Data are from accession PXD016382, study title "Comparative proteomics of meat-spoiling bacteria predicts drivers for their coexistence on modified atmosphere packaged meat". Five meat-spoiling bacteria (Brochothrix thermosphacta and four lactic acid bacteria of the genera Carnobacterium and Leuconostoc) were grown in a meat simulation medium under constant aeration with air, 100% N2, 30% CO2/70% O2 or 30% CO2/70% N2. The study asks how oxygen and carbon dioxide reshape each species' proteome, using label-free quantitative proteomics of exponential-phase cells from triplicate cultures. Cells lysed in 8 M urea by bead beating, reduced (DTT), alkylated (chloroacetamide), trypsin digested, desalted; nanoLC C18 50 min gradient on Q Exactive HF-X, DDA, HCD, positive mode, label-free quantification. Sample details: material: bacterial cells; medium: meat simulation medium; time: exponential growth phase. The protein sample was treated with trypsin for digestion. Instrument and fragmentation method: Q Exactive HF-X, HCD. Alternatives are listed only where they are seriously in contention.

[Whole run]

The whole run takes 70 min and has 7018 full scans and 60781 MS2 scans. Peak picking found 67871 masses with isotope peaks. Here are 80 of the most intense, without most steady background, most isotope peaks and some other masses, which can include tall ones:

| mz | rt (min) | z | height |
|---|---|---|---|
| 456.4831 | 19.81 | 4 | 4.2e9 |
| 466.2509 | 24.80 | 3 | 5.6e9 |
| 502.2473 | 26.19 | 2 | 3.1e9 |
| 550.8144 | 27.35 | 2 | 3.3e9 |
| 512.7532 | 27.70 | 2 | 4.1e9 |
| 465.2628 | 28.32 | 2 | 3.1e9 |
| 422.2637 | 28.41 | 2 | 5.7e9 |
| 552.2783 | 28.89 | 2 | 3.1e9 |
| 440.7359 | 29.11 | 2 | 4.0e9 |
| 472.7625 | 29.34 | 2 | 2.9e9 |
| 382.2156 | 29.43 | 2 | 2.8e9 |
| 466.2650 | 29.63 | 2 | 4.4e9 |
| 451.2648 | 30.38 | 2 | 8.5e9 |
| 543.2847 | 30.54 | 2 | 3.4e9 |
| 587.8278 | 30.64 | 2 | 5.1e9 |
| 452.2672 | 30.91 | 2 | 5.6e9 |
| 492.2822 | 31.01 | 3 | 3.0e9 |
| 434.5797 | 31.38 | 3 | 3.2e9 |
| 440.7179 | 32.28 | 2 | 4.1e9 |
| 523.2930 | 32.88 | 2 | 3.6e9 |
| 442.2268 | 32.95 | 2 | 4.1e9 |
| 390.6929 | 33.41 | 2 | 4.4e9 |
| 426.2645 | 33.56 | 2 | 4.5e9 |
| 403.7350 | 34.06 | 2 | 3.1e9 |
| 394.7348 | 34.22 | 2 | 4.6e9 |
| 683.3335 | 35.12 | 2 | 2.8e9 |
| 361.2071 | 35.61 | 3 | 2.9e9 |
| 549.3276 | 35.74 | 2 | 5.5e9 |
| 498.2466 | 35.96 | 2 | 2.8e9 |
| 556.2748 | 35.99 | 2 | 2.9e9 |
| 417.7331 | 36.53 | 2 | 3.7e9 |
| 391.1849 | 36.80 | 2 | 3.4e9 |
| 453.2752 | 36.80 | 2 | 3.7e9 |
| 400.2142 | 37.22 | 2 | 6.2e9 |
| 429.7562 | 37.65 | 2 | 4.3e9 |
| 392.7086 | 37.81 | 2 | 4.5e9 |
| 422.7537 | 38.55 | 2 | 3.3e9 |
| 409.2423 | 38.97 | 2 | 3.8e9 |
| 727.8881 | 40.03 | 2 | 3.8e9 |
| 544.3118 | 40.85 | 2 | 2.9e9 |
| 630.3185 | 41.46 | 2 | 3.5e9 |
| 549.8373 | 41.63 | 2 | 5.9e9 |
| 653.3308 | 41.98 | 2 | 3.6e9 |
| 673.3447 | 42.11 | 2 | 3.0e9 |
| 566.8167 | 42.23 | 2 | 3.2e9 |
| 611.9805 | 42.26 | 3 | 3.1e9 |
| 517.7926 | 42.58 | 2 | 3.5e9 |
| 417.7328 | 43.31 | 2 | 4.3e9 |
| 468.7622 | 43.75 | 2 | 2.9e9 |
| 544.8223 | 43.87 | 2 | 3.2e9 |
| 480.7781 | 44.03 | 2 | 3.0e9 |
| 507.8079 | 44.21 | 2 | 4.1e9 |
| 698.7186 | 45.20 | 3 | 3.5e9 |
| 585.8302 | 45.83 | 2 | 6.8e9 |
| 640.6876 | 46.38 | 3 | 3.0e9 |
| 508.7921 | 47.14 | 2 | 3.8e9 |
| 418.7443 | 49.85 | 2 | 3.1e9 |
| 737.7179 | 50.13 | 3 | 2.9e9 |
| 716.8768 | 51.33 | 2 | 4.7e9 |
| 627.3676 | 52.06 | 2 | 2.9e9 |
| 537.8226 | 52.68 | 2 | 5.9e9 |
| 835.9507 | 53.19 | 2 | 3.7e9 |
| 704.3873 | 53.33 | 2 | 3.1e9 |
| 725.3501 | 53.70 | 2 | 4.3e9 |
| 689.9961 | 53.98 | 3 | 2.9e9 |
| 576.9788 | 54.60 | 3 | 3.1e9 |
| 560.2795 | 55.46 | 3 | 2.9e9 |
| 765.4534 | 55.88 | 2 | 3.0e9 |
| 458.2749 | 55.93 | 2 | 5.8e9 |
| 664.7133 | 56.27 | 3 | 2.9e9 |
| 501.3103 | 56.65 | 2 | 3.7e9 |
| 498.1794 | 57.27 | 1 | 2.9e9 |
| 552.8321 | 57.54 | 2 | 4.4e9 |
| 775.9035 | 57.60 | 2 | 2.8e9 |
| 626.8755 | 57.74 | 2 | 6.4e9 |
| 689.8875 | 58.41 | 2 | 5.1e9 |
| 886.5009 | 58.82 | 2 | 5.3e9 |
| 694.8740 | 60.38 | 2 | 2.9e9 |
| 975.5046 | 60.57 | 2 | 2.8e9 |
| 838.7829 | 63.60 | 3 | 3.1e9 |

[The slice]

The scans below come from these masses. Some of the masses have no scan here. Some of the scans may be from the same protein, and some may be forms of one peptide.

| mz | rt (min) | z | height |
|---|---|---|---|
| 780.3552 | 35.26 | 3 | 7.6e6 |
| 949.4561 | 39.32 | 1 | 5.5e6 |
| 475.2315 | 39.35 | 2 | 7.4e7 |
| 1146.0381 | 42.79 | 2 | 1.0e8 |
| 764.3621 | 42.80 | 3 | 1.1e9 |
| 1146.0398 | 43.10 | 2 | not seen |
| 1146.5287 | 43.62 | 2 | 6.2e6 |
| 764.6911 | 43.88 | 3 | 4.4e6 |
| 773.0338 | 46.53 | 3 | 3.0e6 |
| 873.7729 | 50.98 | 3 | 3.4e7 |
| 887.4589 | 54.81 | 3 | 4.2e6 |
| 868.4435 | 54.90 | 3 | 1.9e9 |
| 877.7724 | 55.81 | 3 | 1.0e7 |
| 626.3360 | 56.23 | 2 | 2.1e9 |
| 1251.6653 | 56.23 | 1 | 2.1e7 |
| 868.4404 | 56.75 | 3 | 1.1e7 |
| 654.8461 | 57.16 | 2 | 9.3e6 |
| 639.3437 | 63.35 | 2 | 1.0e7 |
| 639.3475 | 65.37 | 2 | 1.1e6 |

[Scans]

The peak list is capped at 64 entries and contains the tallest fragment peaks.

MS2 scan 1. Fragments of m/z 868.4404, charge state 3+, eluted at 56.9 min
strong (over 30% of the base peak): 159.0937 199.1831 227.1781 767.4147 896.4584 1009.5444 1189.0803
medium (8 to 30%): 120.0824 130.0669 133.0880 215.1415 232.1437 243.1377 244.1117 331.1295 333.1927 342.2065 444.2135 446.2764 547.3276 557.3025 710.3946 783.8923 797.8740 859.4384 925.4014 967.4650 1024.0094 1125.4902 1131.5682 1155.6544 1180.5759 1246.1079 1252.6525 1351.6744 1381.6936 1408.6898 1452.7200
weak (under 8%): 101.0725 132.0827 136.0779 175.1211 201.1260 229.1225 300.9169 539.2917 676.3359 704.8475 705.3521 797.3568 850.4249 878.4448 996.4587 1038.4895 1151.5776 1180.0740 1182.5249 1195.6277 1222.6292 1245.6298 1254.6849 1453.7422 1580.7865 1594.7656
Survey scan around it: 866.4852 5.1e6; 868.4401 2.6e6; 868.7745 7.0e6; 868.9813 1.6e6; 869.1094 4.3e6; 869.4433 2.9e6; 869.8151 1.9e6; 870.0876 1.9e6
What each peak is: 175.1211 y1, 232.1437 y2, 333.1927 y3, 446.2764 y4, 547.3276 y5, 710.3946 y6, 767.4147 y7, 896.4584 y8, 1009.5444 y9, 1195.6277 y10, 1252.6525 y11, 1381.6936 y12, 1452.7200 y13, 1580.7865 y14, 859.4384 y15(2+), 967.4650 y17(2+), 1024.0094 y18(2+), 1131.5682 y20(2+), 1189.0803 y21(2+), 227.1781 b2, 342.2065 b3, 557.3025 b5, 1151.5776 b10, 1222.6292 b11, 1351.6744 b12, 676.3359 b12(2+), 1408.6898 b13, 704.8475 b13(2+), 1594.7656 b14, 878.4448 y8-H2O, 850.4249 y15-H2O(2+), 1180.0740 y21-H2O(2+), 539.2917 b5-H2O, 199.1831 a2, 201.1260 int. LS, 215.1415 int. TL, 229.1225 int. ID, 243.1377 int. LE, 244.1117 int. GW, 331.1295 int. DSQ, 444.2135 int. IDSQ, 101.0725 imm. Q, 136.0779 imm. Y, 159.0937 imm. W, 705.3521 b13(2+) iso1, 1180.5759 y21-H2O(2+) iso1
Sequence: IIDSQLSEHQAEGWLEGYTLTGR
Assignment confidence: confident, 99%
From: Phosphoketolase family protein (KII88_08430, A0AB35G1H8)

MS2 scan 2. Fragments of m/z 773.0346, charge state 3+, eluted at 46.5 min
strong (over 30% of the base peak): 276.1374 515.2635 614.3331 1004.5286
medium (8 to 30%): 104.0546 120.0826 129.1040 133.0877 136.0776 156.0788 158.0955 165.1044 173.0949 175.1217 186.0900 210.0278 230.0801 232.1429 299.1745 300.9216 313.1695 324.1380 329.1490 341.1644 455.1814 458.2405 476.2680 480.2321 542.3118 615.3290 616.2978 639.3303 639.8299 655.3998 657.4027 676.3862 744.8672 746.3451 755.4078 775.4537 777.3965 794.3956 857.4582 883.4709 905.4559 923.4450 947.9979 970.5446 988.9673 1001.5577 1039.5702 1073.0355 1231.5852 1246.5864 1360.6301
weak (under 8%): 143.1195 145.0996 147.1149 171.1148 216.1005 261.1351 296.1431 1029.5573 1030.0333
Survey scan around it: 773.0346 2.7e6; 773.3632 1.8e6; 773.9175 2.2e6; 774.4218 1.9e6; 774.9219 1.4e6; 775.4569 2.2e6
What each peak is: 175.1217 y1, 232.1429 y2, 458.2405 y4, 515.2635 y5, 614.3331 y6, 777.3965 y7, 905.4559 y8, 1231.5852 y11, 616.2978 y11(2+), 1360.6301 y12, 744.8672 y13(2+), 794.3956 y14(2+), 923.4450 y16(2+), 988.9673 y17(2+), 341.1644 b2, 158.0955 y1-NH3, 324.1380 b2-NH3, 455.1814 b3-NH3, 313.1695 a2, 104.0546 imm. M, 136.0776 imm. Y
Sequence: [+26.0157]-QWMEEVKEPNDQYVGPEGR
Assignment confidence: likely, 70%
From: Phosphoketolase family protein (KII88_08430, A0AB35G1H8), if the peptide is right

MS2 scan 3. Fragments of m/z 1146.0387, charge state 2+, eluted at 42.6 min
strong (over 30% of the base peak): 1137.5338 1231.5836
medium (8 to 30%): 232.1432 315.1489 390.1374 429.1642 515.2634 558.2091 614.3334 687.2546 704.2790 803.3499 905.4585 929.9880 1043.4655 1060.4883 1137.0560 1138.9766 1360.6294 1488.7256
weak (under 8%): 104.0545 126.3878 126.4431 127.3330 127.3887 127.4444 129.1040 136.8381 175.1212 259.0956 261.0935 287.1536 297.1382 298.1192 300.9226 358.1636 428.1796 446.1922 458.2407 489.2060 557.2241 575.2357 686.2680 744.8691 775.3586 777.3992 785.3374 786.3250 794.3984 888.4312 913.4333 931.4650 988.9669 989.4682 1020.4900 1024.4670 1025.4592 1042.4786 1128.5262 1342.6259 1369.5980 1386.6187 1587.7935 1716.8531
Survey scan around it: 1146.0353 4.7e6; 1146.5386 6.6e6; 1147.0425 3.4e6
What each peak is: 175.1212 y1, 232.1432 y2, 458.2407 y4, 515.2634 y5, 614.3334 y6, 777.3992 y7, 905.4585 y8, 1020.4900 y9, 1231.5836 y11, 1360.6294 y12, 1488.7256 y13, 744.8691 y13(2+), 1587.7935 y14, 794.3984 y14(2+), 1716.8531 y15, 988.9669 y17(2+), 315.1489 b2, 446.1922 b3, 575.2357 b4, 704.2790 b5, 803.3499 b6, 1060.4883 b8, 1386.6187 b11, 888.4312 y8-NH3, 1342.6259 y12-H2O, 297.1382 b2-H2O, 298.1192 b2-NH3, 428.1796 b3-H2O, 429.1642 b3-NH3, 557.2241 b4-H2O, 558.2091 b4-NH3, 686.2680 b5-H2O, 687.2546 b5-NH3, 785.3374 b6-H2O, 786.3250 b6-NH3, 913.4333 b7-H2O, 1042.4786 b8-H2O, 1043.4655 b8-NH3, 1369.5980 b11-NH3, 287.1536 a2, 775.3586 a6, 1137.5338 p-NH3(2+), 259.0956 int. EE, 261.0935 int. ME, 358.1636 int. EEV, 390.1374 int. MEE, 489.2060 int. MEEV, 104.0545 imm. M, 989.4682 y17(2+) iso1
Sequence: QWMEEVKEPNDQYVGPEGR
Assignment confidence: confident, 99%
From: Phosphoketolase family protein (KII88_08430, A0AB35G1H8)

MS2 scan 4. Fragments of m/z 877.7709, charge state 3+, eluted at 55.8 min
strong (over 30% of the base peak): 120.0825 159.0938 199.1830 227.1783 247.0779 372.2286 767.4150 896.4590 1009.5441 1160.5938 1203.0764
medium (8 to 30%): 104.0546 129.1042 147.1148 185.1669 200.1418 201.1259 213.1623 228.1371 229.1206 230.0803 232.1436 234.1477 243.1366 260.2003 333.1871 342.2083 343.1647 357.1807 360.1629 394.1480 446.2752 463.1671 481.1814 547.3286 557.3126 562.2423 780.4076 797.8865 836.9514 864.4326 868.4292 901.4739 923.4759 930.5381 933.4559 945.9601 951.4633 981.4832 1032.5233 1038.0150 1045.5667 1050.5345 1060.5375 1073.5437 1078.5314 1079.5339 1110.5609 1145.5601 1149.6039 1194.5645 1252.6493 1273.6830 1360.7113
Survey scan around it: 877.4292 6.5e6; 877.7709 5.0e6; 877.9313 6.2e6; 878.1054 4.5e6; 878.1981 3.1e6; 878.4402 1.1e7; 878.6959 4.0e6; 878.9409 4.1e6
Compared with scan 1, this peptide measures about 27.99 Da heavier. The peaks in common include scan 1's b3, y2, y4, y5, y7, y8, y9 and y11. Shifted by that mass, divided by the ion's charge: scan 1's y18(2+) to 1038.0150, y20(2+) to 1145.5601, y21(2+) to 1203.0764.
What each peak is: 232.1436 y2, 446.2752 y4, 547.3286 y5, 767.4150 y7, 896.4590 y8, 1009.5441 y9, 1252.6493 y11, 1038.0150 y18(2+), 1145.5601 y20(2+), 1203.0764 y21(2+), 227.1783 b2, 342.2083 b3, 868.4292 b15(2+), 1194.5645 y21-NH3(2+), 199.1830 a2, 357.1807 int. QLS[+27.9949], 159.0938 imm. W
Sequence: IIDSQLS[+27.9949]EHQAEGWLEGYTLTGR
Assignment confidence: likely, 80%
From: Phosphoketolase family protein (KII88_08430, A0AB35G1H8), if the peptide is right

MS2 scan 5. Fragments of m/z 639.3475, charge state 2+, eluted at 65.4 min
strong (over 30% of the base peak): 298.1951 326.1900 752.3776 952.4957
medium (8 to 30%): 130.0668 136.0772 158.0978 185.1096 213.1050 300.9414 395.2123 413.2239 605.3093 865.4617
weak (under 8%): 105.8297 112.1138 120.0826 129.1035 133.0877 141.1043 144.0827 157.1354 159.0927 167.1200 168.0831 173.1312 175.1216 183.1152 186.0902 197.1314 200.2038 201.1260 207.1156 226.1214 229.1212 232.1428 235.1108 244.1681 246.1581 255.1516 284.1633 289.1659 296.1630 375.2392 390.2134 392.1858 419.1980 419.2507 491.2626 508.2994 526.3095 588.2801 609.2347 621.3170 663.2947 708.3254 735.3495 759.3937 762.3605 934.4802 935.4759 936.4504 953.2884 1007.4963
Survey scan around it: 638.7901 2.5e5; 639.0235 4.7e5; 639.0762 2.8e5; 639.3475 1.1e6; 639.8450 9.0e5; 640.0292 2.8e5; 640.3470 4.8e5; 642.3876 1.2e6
What each peak is: 175.1216 y1, 289.1659 y2, 390.2134 y3, 491.2626 y4, 605.3093 y5, 752.3776 y6, 865.4617 y7, 952.4957 y8, 326.1900 b2, 413.2239 b3, 526.3095 b4, 588.2801 y5-NH3, 735.3495 y6-NH3, 934.4802 y8-H2O, 935.4759 y8-NH3, 395.2123 b3-H2O, 508.2994 b4-H2O, 112.1138 a1, 298.1951 a2, 173.1312 int. SL-CO, 183.1152 int. SL-H2O, 201.1260 int. SL, 120.0826 imm. F, 159.0927 imm. W
Sequence: [+26.0157]-LWSLFNTTNR
Assignment confidence: likely, 80%
From: Phosphoketolase family protein (KII88_08430, A0AB35G1H8), if the peptide is right

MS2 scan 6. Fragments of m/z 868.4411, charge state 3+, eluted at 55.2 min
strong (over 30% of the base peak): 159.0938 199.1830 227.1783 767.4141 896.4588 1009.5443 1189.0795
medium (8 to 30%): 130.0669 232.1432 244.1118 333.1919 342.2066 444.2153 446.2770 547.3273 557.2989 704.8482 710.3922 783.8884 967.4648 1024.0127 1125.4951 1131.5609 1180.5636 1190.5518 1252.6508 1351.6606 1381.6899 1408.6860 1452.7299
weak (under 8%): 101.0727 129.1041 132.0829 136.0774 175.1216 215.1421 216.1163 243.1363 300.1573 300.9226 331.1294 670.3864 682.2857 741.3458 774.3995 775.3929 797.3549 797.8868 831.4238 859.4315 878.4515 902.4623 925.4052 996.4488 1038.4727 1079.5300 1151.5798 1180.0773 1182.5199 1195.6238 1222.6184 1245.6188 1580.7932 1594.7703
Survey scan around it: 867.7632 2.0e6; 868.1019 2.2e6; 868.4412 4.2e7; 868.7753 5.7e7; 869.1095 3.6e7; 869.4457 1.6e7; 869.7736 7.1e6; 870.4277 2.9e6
The same precursor as scan 1, but 2 min earlier. Shared peaks include that scan's y12, y13, y14, y15(2+), y17(2+), y18(2+), y20(2+) and y21(2+).
What each peak is: 175.1216 y1, 232.1432 y2, 333.1919 y3, 446.2770 y4, 547.3273 y5, 710.3922 y6, 767.4141 y7, 896.4588 y8, 1009.5443 y9, 1195.6238 y10, 1252.6508 y11, 1381.6899 y12, 1452.7299 y13, 1580.7932 y14, 859.4315 y15(2+), 967.4648 y17(2+), 1024.0127 y18(2+), 1131.5609 y20(2+), 1189.0795 y21(2+), 1245.6188 y22(2+), 227.1783 b2, 342.2066 b3, 557.2989 b5, 670.3864 b6, 1151.5798 b10, 1222.6184 b11, 1351.6606 b12, 1408.6860 b13, 704.8482 b13(2+), 1594.7703 b14, 797.8868 b14(2+), 878.4515 y8-H2O, 1079.5300 y19-NH3(2+), 1180.0773 y21-H2O(2+), 1180.5636 y21-NH3(2+), 199.1830 a2, 215.1421 int. TL, 216.1163 int. GW-CO, 243.1363 int. LE, 244.1118 int. GW, 300.1573 int. LEG, 331.1294 int. DSQ, 444.2153 int. IDSQ, 101.0727 imm. Q, 136.0774 imm. Y, 159.0938 imm. W
Sequence: IIDSQLSEHQAEGWLEGYTLTGR
Assignment confidence: confident, 99%
From: Phosphoketolase family protein (KII88_08430, A0AB35G1H8)

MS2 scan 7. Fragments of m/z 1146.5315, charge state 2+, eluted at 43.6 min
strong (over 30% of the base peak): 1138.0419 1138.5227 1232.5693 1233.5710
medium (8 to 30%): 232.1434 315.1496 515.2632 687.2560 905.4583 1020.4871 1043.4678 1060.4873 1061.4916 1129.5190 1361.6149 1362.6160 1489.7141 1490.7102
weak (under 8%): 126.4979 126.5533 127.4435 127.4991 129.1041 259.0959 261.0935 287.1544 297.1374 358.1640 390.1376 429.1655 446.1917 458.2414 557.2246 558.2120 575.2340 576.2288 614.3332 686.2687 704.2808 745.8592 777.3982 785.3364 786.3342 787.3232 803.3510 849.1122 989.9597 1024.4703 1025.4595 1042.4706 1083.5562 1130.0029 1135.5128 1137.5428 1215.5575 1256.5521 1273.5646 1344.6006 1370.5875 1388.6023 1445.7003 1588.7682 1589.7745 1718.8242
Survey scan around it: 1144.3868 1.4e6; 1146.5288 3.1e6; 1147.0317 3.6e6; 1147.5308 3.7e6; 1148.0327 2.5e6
Against scan 3, this peptide measures about 0.99 Da heavier. The peaks in common include that scan's b8, y2, y4, y5, y6, y7, y8 and y9. Moved by the same mass: scan 3's y11 to 1232.5693, y12 to 1361.6149, y13 to 1489.7141, y14 to 1588.7682.
What each peak is: 232.1434 y2, 458.2414 y4, 515.2632 y5, 614.3332 y6, 777.3982 y7, 905.4583 y8, 1020.4871 y9, 1135.5128 y10, 1232.5693 y11, 1361.6149 y12, 1489.7141 y13, 1588.7682 y14, 315.1496 b2, 446.1917 b3, 575.2340 b4, 704.2808 b5, 803.3510 b6, 1060.4873 b8, 297.1374 b2-H2O, 429.1655 b3-NH3, 557.2246 b4-H2O, 558.2120 b4-NH3, 686.2687 b5-H2O, 687.2560 b5-NH3, 785.3364 b6-H2O, 1042.4706 b8-H2O, 1043.4678 b8-NH3, 287.1544 a2, 259.0959 int. EE, 261.0935 int. ME, 358.1640 int. EEV, 390.1376 int. MEE, 1061.4916 b8 iso1, 1233.5710 y11 iso1, 1362.6160 y12 iso1, 1490.7102 y13 iso1
Sequence: QWMEEVKEPN[+0.9840]DQYVGPEGR
Assignment confidence: confident, 99%
From: Phosphoketolase family protein (KII88_08430, A0AB35G1H8)

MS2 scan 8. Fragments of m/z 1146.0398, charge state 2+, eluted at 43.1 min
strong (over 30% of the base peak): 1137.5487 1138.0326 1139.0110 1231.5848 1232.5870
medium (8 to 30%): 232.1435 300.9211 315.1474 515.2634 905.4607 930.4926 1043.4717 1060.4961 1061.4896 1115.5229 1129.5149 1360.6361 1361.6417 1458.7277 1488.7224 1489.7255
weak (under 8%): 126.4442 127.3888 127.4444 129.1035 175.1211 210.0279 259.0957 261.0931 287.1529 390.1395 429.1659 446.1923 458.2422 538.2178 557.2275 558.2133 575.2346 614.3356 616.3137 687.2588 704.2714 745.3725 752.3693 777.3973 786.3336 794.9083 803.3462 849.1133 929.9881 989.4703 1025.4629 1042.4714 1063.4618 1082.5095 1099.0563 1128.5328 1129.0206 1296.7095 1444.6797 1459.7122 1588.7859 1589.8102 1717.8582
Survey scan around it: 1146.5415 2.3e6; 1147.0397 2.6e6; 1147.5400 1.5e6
The same precursor as scan 3 and at about the same time. The peaks in common include scan 3's y4, y5, y6, y7, y8, y11, y12 and y13.
What each peak is: 175.1211 y1, 232.1435 y2, 458.2422 y4, 515.2634 y5, 614.3356 y6, 777.3973 y7, 905.4607 y8, 1231.5848 y11, 1360.6361 y12, 1488.7224 y13, 315.1474 b2, 446.1923 b3, 575.2346 b4, 704.2714 b5, 803.3462 b6, 1060.4961 b8, 429.1659 b3-NH3, 557.2275 b4-H2O, 558.2133 b4-NH3, 687.2588 b5-NH3, 786.3336 b6-NH3, 1042.4714 b8-H2O, 1043.4717 b8-NH3, 287.1529 a2, 390.1395 int. MEE, 1232.5870 y11 iso1, 1361.6417 y12 iso1, 1489.7255 y13 iso1
Sequence: QWMEEVKEPNDQYVGPEGR
Assignment confidence: confident, 99%
From: Phosphoketolase family protein (KII88_08430, A0AB35G1H8)

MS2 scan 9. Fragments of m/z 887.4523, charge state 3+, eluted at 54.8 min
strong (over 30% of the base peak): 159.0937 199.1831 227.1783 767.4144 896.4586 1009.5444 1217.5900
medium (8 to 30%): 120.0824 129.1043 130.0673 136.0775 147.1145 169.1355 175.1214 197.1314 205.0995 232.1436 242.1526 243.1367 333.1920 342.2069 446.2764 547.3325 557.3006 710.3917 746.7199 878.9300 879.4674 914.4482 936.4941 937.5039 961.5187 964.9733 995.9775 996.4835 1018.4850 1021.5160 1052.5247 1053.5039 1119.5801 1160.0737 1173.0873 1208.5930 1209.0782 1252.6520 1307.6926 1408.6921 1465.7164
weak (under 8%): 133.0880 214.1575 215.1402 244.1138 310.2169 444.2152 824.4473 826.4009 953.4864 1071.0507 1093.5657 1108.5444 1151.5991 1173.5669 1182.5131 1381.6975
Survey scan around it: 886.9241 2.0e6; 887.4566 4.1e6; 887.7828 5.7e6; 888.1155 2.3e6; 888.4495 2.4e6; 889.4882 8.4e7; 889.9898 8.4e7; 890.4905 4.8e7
Relative to scan 6, this peptide measures about 57.03 Da heavier. The peaks in common include that scan's y4, y5, y6, y7, y8, y9, y11 and y12. Moved by the same mass, divided by the ion's charge: scan 6's b10 to 1208.5930, b12 to 1408.6921, b13 to 1465.7164, b14(2+) to 826.4009, y17(2+) to 995.9775.
What each peak is: 175.1214 y1, 232.1436 y2, 333.1920 y3, 446.2764 y4, 547.3325 y5, 710.3917 y6, 767.4144 y7, 896.4586 y8, 1009.5444 y9, 1252.6520 y11, 1381.6975 y12, 995.9775 y17(2+), 1052.5247 y18(2+), 1160.0737 y20(2+), 1217.5900 y21(2+), 227.1783 b2, 342.2069 b3, 557.3006 b5, 1208.5930 b10, 1408.6921 b12, 1465.7164 b13, 826.4009 b14(2+), 878.9300 y15-H2O(2+), 1209.0782 y21-NH3(2+), 199.1831 a2, 197.1314 int. TL-H2O, 214.1575 int. QL-CO, 215.1402 int. TL, 242.1526 int. QL, 243.1367 int. LE, 244.1138 int. GW, 444.2152 int. IDSQ, 136.0775 imm. Y, 159.0937 imm. W, 996.4835 y17(2+) iso1
Sequence: IIDSQLSEH[+57.0215]QAEGWLEGYTLTGR
Assignment confidence: likely, 65%
Other contenders: IIDSQLSE[+57.0215]HQAEGWLEGYTLTGR (unlikely, 5%)
The peaks do not settle the modification site.
From: Phosphoketolase family protein (KII88_08430, A0AB35G1H8), if the peptide is right

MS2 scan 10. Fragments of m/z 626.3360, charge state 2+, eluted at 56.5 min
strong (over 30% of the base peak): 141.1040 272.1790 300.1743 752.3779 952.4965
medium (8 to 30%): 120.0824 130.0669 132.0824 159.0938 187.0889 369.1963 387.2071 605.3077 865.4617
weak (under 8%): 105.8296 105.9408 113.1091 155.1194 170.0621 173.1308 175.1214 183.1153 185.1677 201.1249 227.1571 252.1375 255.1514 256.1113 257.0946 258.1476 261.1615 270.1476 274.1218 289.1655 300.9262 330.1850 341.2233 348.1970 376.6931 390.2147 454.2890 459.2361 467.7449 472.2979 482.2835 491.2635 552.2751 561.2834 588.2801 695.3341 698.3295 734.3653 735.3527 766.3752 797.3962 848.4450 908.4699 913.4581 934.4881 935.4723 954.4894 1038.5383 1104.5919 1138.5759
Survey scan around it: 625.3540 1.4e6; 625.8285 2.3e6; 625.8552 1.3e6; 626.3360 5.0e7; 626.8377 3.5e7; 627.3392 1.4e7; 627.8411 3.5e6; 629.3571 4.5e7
What each peak is: 175.1214 y1, 289.1655 y2, 390.2147 y3, 491.2635 y4, 605.3077 y5, 752.3779 y6, 376.6931 y6(2+), 865.4617 y7, 952.4965 y8, 1138.5759 y9, 300.1743 b2, 387.2071 b3, 588.2801 y5-NH3, 734.3653 y6-H2O, 735.3527 y6-NH3, 934.4881 y8-H2O, 935.4723 y8-NH3, 467.7449 y8-H2O(2+), 561.2834 y9-NH3(2+), 369.1963 b3-H2O, 482.2835 b4-H2O, 272.1790 a2, 173.1308 int. SL-CO, 183.1153 int. SL-H2O, 201.1249 int. SL, 256.1113 int. WS-H2O, 261.1615 int. LF, 274.1218 int. WS, 330.1850 int. SLF-H2O, 348.1970 int. SLF, 120.0824 imm. F, 159.0938 imm. W
Sequence: LWSLFNTTNR
Assignment confidence: confident, 99%
From: Phosphoketolase family protein (KII88_08430, A0AB35G1H8)

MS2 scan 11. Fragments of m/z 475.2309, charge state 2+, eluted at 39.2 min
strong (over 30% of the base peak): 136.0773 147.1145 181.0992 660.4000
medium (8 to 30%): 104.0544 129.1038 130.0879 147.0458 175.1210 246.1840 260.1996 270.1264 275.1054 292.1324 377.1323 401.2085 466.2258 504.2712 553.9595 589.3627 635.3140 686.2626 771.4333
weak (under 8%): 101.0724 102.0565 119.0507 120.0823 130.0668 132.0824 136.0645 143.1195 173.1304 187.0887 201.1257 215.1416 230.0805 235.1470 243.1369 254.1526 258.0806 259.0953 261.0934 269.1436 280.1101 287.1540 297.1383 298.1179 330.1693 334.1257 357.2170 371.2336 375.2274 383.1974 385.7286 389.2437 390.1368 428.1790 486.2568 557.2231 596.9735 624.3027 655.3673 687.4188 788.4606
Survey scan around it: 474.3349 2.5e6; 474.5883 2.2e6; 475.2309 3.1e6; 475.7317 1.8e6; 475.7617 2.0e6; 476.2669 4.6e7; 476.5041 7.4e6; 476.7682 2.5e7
Compared with scan 3, this peptide measures about 1341.62 Da lighter. Shifted by that mass: scan 3's y13 to 147.1145 (y1 here), y14 to 246.1840 (y2 here), y15 to 375.2274 (y3 here).
What each peak is: 147.1145 y1, 246.1840 y2, 375.2274 y3, 504.2712 y4, 635.3140 y5, 129.1038 y1-H2O, 130.0879 y1-NH3, 357.2170 y3-H2O, 486.2568 y4-H2O, 297.1383 b2-H2O, 428.1790 b3-H2O, 557.2231 b4-H2O, 686.2626 b5-H2O, 101.0724 a1, 287.1540 a2, 466.2258 p-H2O(2+), 390.1368 int. MEE, 102.0565 imm. E, 104.0544 imm. M
Sequence: QWMEEVK
Assignment confidence: confident, 99%
From: Phosphoketolase family protein (KII88_08430, A0AB35G1H8)

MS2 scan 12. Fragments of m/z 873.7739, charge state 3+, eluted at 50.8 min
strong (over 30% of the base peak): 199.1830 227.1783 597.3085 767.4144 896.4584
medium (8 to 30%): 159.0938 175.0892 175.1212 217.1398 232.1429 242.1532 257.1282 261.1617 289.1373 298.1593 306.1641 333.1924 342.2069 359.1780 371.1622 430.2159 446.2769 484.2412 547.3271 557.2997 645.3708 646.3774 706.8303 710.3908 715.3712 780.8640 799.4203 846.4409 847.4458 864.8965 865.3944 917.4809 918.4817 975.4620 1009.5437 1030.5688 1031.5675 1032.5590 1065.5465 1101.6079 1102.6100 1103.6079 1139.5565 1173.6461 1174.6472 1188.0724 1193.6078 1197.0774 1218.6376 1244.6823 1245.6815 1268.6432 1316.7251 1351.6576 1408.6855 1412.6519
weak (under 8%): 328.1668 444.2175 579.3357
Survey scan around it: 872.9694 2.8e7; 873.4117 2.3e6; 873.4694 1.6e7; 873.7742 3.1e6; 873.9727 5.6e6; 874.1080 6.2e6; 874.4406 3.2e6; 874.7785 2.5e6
Relative to scan 6, this peptide measures about 16.00 Da heavier. Recurring here: that scan's y2, y3, y4, y5, y6, y7, y8 and y9. Shifted by that mass, divided by the ion's charge: scan 6's y11 to 1268.6432, y17(2+) to 975.4620, y20(2+) to 1139.5565, y21(2+) to 1197.0774.
What each peak is: 175.1212 y1, 232.1429 y2, 333.1924 y3, 446.2769 y4, 547.3271 y5, 710.3908 y6, 767.4144 y7, 896.4584 y8, 1009.5437 y9, 1268.6432 y11, 975.4620 y17(2+), 1139.5565 y20(2+), 1197.0774 y21(2+), 227.1783 b2, 342.2069 b3, 557.2997 b5, 1351.6576 b12, 1408.6855 b13, 1193.6078 y10-H2O, 597.3085 y10-H2O(2+), 1188.0724 y21-H2O(2+), 199.1830 a2, 242.1532 int. QL, 444.2175 int. IDSQ, 159.0938 imm. W
Sequence: IIDSQLSEHQAEGW[+15.9949]LEGYTLTGR
Assignment confidence: probable, 90%
From: Phosphoketolase family protein (KII88_08430, A0AB35G1H8)

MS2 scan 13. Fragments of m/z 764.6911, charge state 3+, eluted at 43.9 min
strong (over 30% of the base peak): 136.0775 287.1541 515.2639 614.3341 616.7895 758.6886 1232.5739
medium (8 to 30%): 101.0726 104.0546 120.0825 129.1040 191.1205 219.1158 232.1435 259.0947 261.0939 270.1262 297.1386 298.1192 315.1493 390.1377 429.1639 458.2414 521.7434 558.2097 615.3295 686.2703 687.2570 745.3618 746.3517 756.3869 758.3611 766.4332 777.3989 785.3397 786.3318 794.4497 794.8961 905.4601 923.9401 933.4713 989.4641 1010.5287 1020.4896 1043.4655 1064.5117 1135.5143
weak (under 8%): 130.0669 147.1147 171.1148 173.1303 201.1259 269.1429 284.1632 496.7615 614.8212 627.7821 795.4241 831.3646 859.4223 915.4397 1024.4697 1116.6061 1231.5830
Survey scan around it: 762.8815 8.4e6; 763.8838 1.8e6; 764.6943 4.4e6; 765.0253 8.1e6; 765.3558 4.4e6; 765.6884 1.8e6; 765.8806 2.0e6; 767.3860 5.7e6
The same neutral mass as scan 7, at another charge and at about the same time. Recurring here: scan 7's y4, y5, y6, y7, y8, y9, y10 and y11.
What each peak is: 232.1435 y2, 458.2414 y4, 515.2639 y5, 614.3341 y6, 777.3989 y7, 905.4601 y8, 1020.4896 y9, 1135.5143 y10, 1232.5739 y11, 616.7895 y11(2+), 745.3618 y13(2+), 794.8961 y14(2+), 859.4223 y15(2+), 923.9401 y16(2+), 989.4641 y17(2+), 315.1493 b2, 297.1386 b2-H2O, 298.1192 b2-NH3, 429.1639 b3-NH3, 558.2097 b4-NH3, 686.2703 b5-H2O, 687.2570 b5-NH3, 785.3397 b6-H2O, 1043.4655 b8-NH3, 521.7434 b8-H2O(2+), 627.7821 b10-H2O(2+), 101.0726 a1, 287.1541 a2, 758.6886 p-H2O(3+), 259.0947 int. EE, 261.0939 int. ME, 390.1377 int. MEE, 104.0546 imm. M, 136.0775 imm. Y
Sequence: QWMEEVKEPN[+0.9840]DQYVGPEGR
Assignment confidence: confident, 99%
From: Phosphoketolase family protein (KII88_08430, A0AB35G1H8)

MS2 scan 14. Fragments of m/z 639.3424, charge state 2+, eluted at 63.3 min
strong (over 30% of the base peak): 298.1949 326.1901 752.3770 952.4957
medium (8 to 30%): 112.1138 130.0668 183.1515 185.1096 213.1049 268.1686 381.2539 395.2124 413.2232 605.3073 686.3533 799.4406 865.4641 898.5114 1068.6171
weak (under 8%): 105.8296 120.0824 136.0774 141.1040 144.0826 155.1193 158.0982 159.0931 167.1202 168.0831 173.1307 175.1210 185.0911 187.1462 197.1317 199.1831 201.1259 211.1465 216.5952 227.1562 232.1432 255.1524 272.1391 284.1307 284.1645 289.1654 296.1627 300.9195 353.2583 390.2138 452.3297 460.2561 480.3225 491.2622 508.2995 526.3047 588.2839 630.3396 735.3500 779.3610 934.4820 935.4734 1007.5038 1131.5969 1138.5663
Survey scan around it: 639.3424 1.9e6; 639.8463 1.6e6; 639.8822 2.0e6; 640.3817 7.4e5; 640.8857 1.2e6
Relative to scan 10, the neutral mass is about 26.01 Da heavier. Recurring here: scan 10's y1, y2, y3, y4, y5, y6, y7 and y8. Moved by the same mass: that scan's b2 to 326.1901, b3 to 413.2232.
What each peak is: 175.1210 y1, 289.1654 y2, 390.2138 y3, 491.2622 y4, 605.3073 y5, 752.3770 y6, 865.4641 y7, 952.4957 y8, 326.1901 b2, 413.2232 b3, 526.3047 b4, 272.1391 y2-NH3, 588.2839 y5-NH3, 735.3500 y6-NH3, 934.4820 y8-H2O, 935.4734 y8-NH3, 395.2124 b3-H2O, 508.2995 b4-H2O, 112.1138 a1, 298.1949 a2, 630.3396 p-H2O(2+), 173.1307 int. SL-CO, 201.1259 int. SL, 120.0824 imm. F, 159.0931 imm. W
Sequence: [+26.0157]-LWSLFNTTNR
Assignment confidence: probable, 85%
From: Phosphoketolase family protein (KII88_08430, A0AB35G1H8)

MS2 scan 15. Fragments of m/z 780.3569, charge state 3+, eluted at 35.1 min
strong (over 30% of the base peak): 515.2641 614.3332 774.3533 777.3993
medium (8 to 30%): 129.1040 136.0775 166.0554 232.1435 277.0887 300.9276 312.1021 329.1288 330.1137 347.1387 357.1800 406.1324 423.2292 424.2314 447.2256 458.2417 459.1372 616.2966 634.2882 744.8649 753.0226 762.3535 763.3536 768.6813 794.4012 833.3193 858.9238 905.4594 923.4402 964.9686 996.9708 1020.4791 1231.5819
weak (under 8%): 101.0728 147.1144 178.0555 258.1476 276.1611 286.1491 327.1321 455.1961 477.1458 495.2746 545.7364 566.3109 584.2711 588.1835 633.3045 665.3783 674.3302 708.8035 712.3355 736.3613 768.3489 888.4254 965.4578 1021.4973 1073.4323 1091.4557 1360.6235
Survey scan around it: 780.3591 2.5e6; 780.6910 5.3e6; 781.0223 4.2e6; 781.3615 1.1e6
Compared with scan 8, the neutral mass is about 47.98 Da heavier. The peaks in common include scan 8's y2, y4, y5, y6, y7, y8, y11 and y12.
What each peak is: 232.1435 y2, 458.2417 y4, 515.2641 y5, 614.3332 y6, 777.3993 y7, 905.4594 y8, 1020.4791 y9, 1231.5819 y11, 616.2966 y11(2+), 1360.6235 y12, 744.8649 y13(2+), 794.4012 y14(2+), 858.9238 y15(2+), 923.4402 y16(2+), 996.9708 y17(2+), 347.1387 b2, 888.4254 y8-NH3, 964.9686 y17-CH4SO(2+), 329.1288 b2-H2O, 330.1137 b2-NH3, 477.1458 b3-NH3, 833.3193 b6-H2O, 1091.4557 b8-NH3, 545.7364 b8-H2O(2+), 708.8035 b11-H2O(2+), 101.0728 a1, 774.3533 p-H2O(3+), 258.1476 int. KE, 277.0887 int. M[+15.9949]E, 327.1321 int. PND, 406.1324 int. M[+15.9949]EE, 455.1961 int. PNDQ, 136.0775 imm. Y
Sequence: QW[+31.9898]M[+15.9949]EEVKEPNDQYVGPEGR
Assignment confidence: probable, 90%
From: Phosphoketolase family protein (KII88_08430, A0AB35G1H8)

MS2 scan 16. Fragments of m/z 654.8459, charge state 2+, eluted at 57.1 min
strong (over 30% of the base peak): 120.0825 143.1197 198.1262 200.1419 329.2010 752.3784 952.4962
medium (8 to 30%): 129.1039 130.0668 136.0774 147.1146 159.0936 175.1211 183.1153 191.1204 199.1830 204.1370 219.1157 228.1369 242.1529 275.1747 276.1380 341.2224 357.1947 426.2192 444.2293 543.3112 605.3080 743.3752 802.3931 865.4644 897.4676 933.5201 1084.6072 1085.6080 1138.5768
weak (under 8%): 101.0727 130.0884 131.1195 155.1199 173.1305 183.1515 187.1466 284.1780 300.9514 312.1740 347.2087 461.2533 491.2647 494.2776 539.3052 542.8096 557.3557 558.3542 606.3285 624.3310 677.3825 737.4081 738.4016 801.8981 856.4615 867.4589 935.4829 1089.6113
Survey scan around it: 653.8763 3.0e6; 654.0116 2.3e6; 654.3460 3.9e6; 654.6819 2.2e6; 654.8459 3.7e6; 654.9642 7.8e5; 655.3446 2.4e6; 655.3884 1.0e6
Compared with scan 10, the neutral mass is about 57.02 Da heavier. Shared peaks include scan 10's y1, y4, y5, y6, y7, y8 and y9. Moved by the same mass: scan 10's b2 to 357.1947, b3 to 444.2293.
What each peak is: 175.1211 y1, 491.2647 y4, 605.3080 y5, 752.3784 y6, 865.4644 y7, 952.4962 y8, 1138.5768 y9, 357.1947 b2, 444.2293 b3, 426.2192 b3-H2O, 539.3052 b4-H2O, 143.1197 a1, 329.2010 a2, 120.0825 imm. F, 159.0936 imm. W
Sequence: [+57.0215]-LWSLFNTTNR
Assignment confidence: probable, 85%
From: Phosphoketolase family protein (KII88_08430, A0AB35G1H8)

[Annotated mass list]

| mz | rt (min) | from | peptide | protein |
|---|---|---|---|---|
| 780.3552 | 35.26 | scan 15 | QW[+31.9898]M[+15.9949]EEVKEPNDQYVGPEGR | Phosphoketolase family protein (A0AB35G1H8) |
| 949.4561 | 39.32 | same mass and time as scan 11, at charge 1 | QWMEEVK | Phosphoketolase family protein (A0AB35G1H8) |
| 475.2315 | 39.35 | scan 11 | QWMEEVK | Phosphoketolase family protein (A0AB35G1H8) |
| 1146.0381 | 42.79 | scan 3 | QWMEEVKEPNDQYVGPEGR | Phosphoketolase family protein (A0AB35G1H8) |
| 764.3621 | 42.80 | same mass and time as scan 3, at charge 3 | QWMEEVKEPNDQYVGPEGR | Phosphoketolase family protein (A0AB35G1H8) |
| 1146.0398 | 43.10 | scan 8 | QWMEEVKEPNDQYVGPEGR | Phosphoketolase family protein (A0AB35G1H8) |
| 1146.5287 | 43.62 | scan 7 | QWMEEVKEPN[+0.9840]DQYVGPEGR | Phosphoketolase family protein (A0AB35G1H8) |
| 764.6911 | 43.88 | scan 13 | QWMEEVKEPN[+0.9840]DQYVGPEGR | Phosphoketolase family protein (A0AB35G1H8) |
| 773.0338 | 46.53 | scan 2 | [+26.0157]-QWMEEVKEPNDQYVGPEGR (uncertain) | Phosphoketolase family protein (A0AB35G1H8), if the peptide is right |
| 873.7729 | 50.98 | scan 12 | IIDSQLSEHQAEGW[+15.9949]LEGYTLTGR | Phosphoketolase family protein (A0AB35G1H8) |
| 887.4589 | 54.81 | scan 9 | IIDSQLSEH[+57.0215]QAEGWLEGYTLTGR (uncertain) | Phosphoketolase family protein (A0AB35G1H8), if the peptide is right |
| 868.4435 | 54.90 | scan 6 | IIDSQLSEHQAEGWLEGYTLTGR | Phosphoketolase family protein (A0AB35G1H8) |
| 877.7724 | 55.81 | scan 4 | IIDSQLS[+27.9949]EHQAEGWLEGYTLTGR (uncertain) | Phosphoketolase family protein (A0AB35G1H8), if the peptide is right |
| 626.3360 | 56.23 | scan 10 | LWSLFNTTNR | Phosphoketolase family protein (A0AB35G1H8) |
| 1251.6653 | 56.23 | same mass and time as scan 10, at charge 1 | LWSLFNTTNR | Phosphoketolase family protein (A0AB35G1H8) |
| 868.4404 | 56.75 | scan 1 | IIDSQLSEHQAEGWLEGYTLTGR | Phosphoketolase family protein (A0AB35G1H8) |
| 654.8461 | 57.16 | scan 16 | [+57.0215]-LWSLFNTTNR | Phosphoketolase family protein (A0AB35G1H8) |
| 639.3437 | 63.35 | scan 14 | [+26.0157]-LWSLFNTTNR | Phosphoketolase family protein (A0AB35G1H8) |
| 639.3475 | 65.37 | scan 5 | [+26.0157]-LWSLFNTTNR (uncertain) | Phosphoketolase family protein (A0AB35G1H8), if the peptide is right |

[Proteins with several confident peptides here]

- Scans 1, 3, 6, 7, 8, 10, 11, 12, 13, 14, 15 and 16: 4 peptides of Phosphoketolase family protein (KII88_08430, A0AB35G1H8). These scans cover residues 446-497 of its 817 residues. Scans 2, 4, 5 and 9 may belong here too.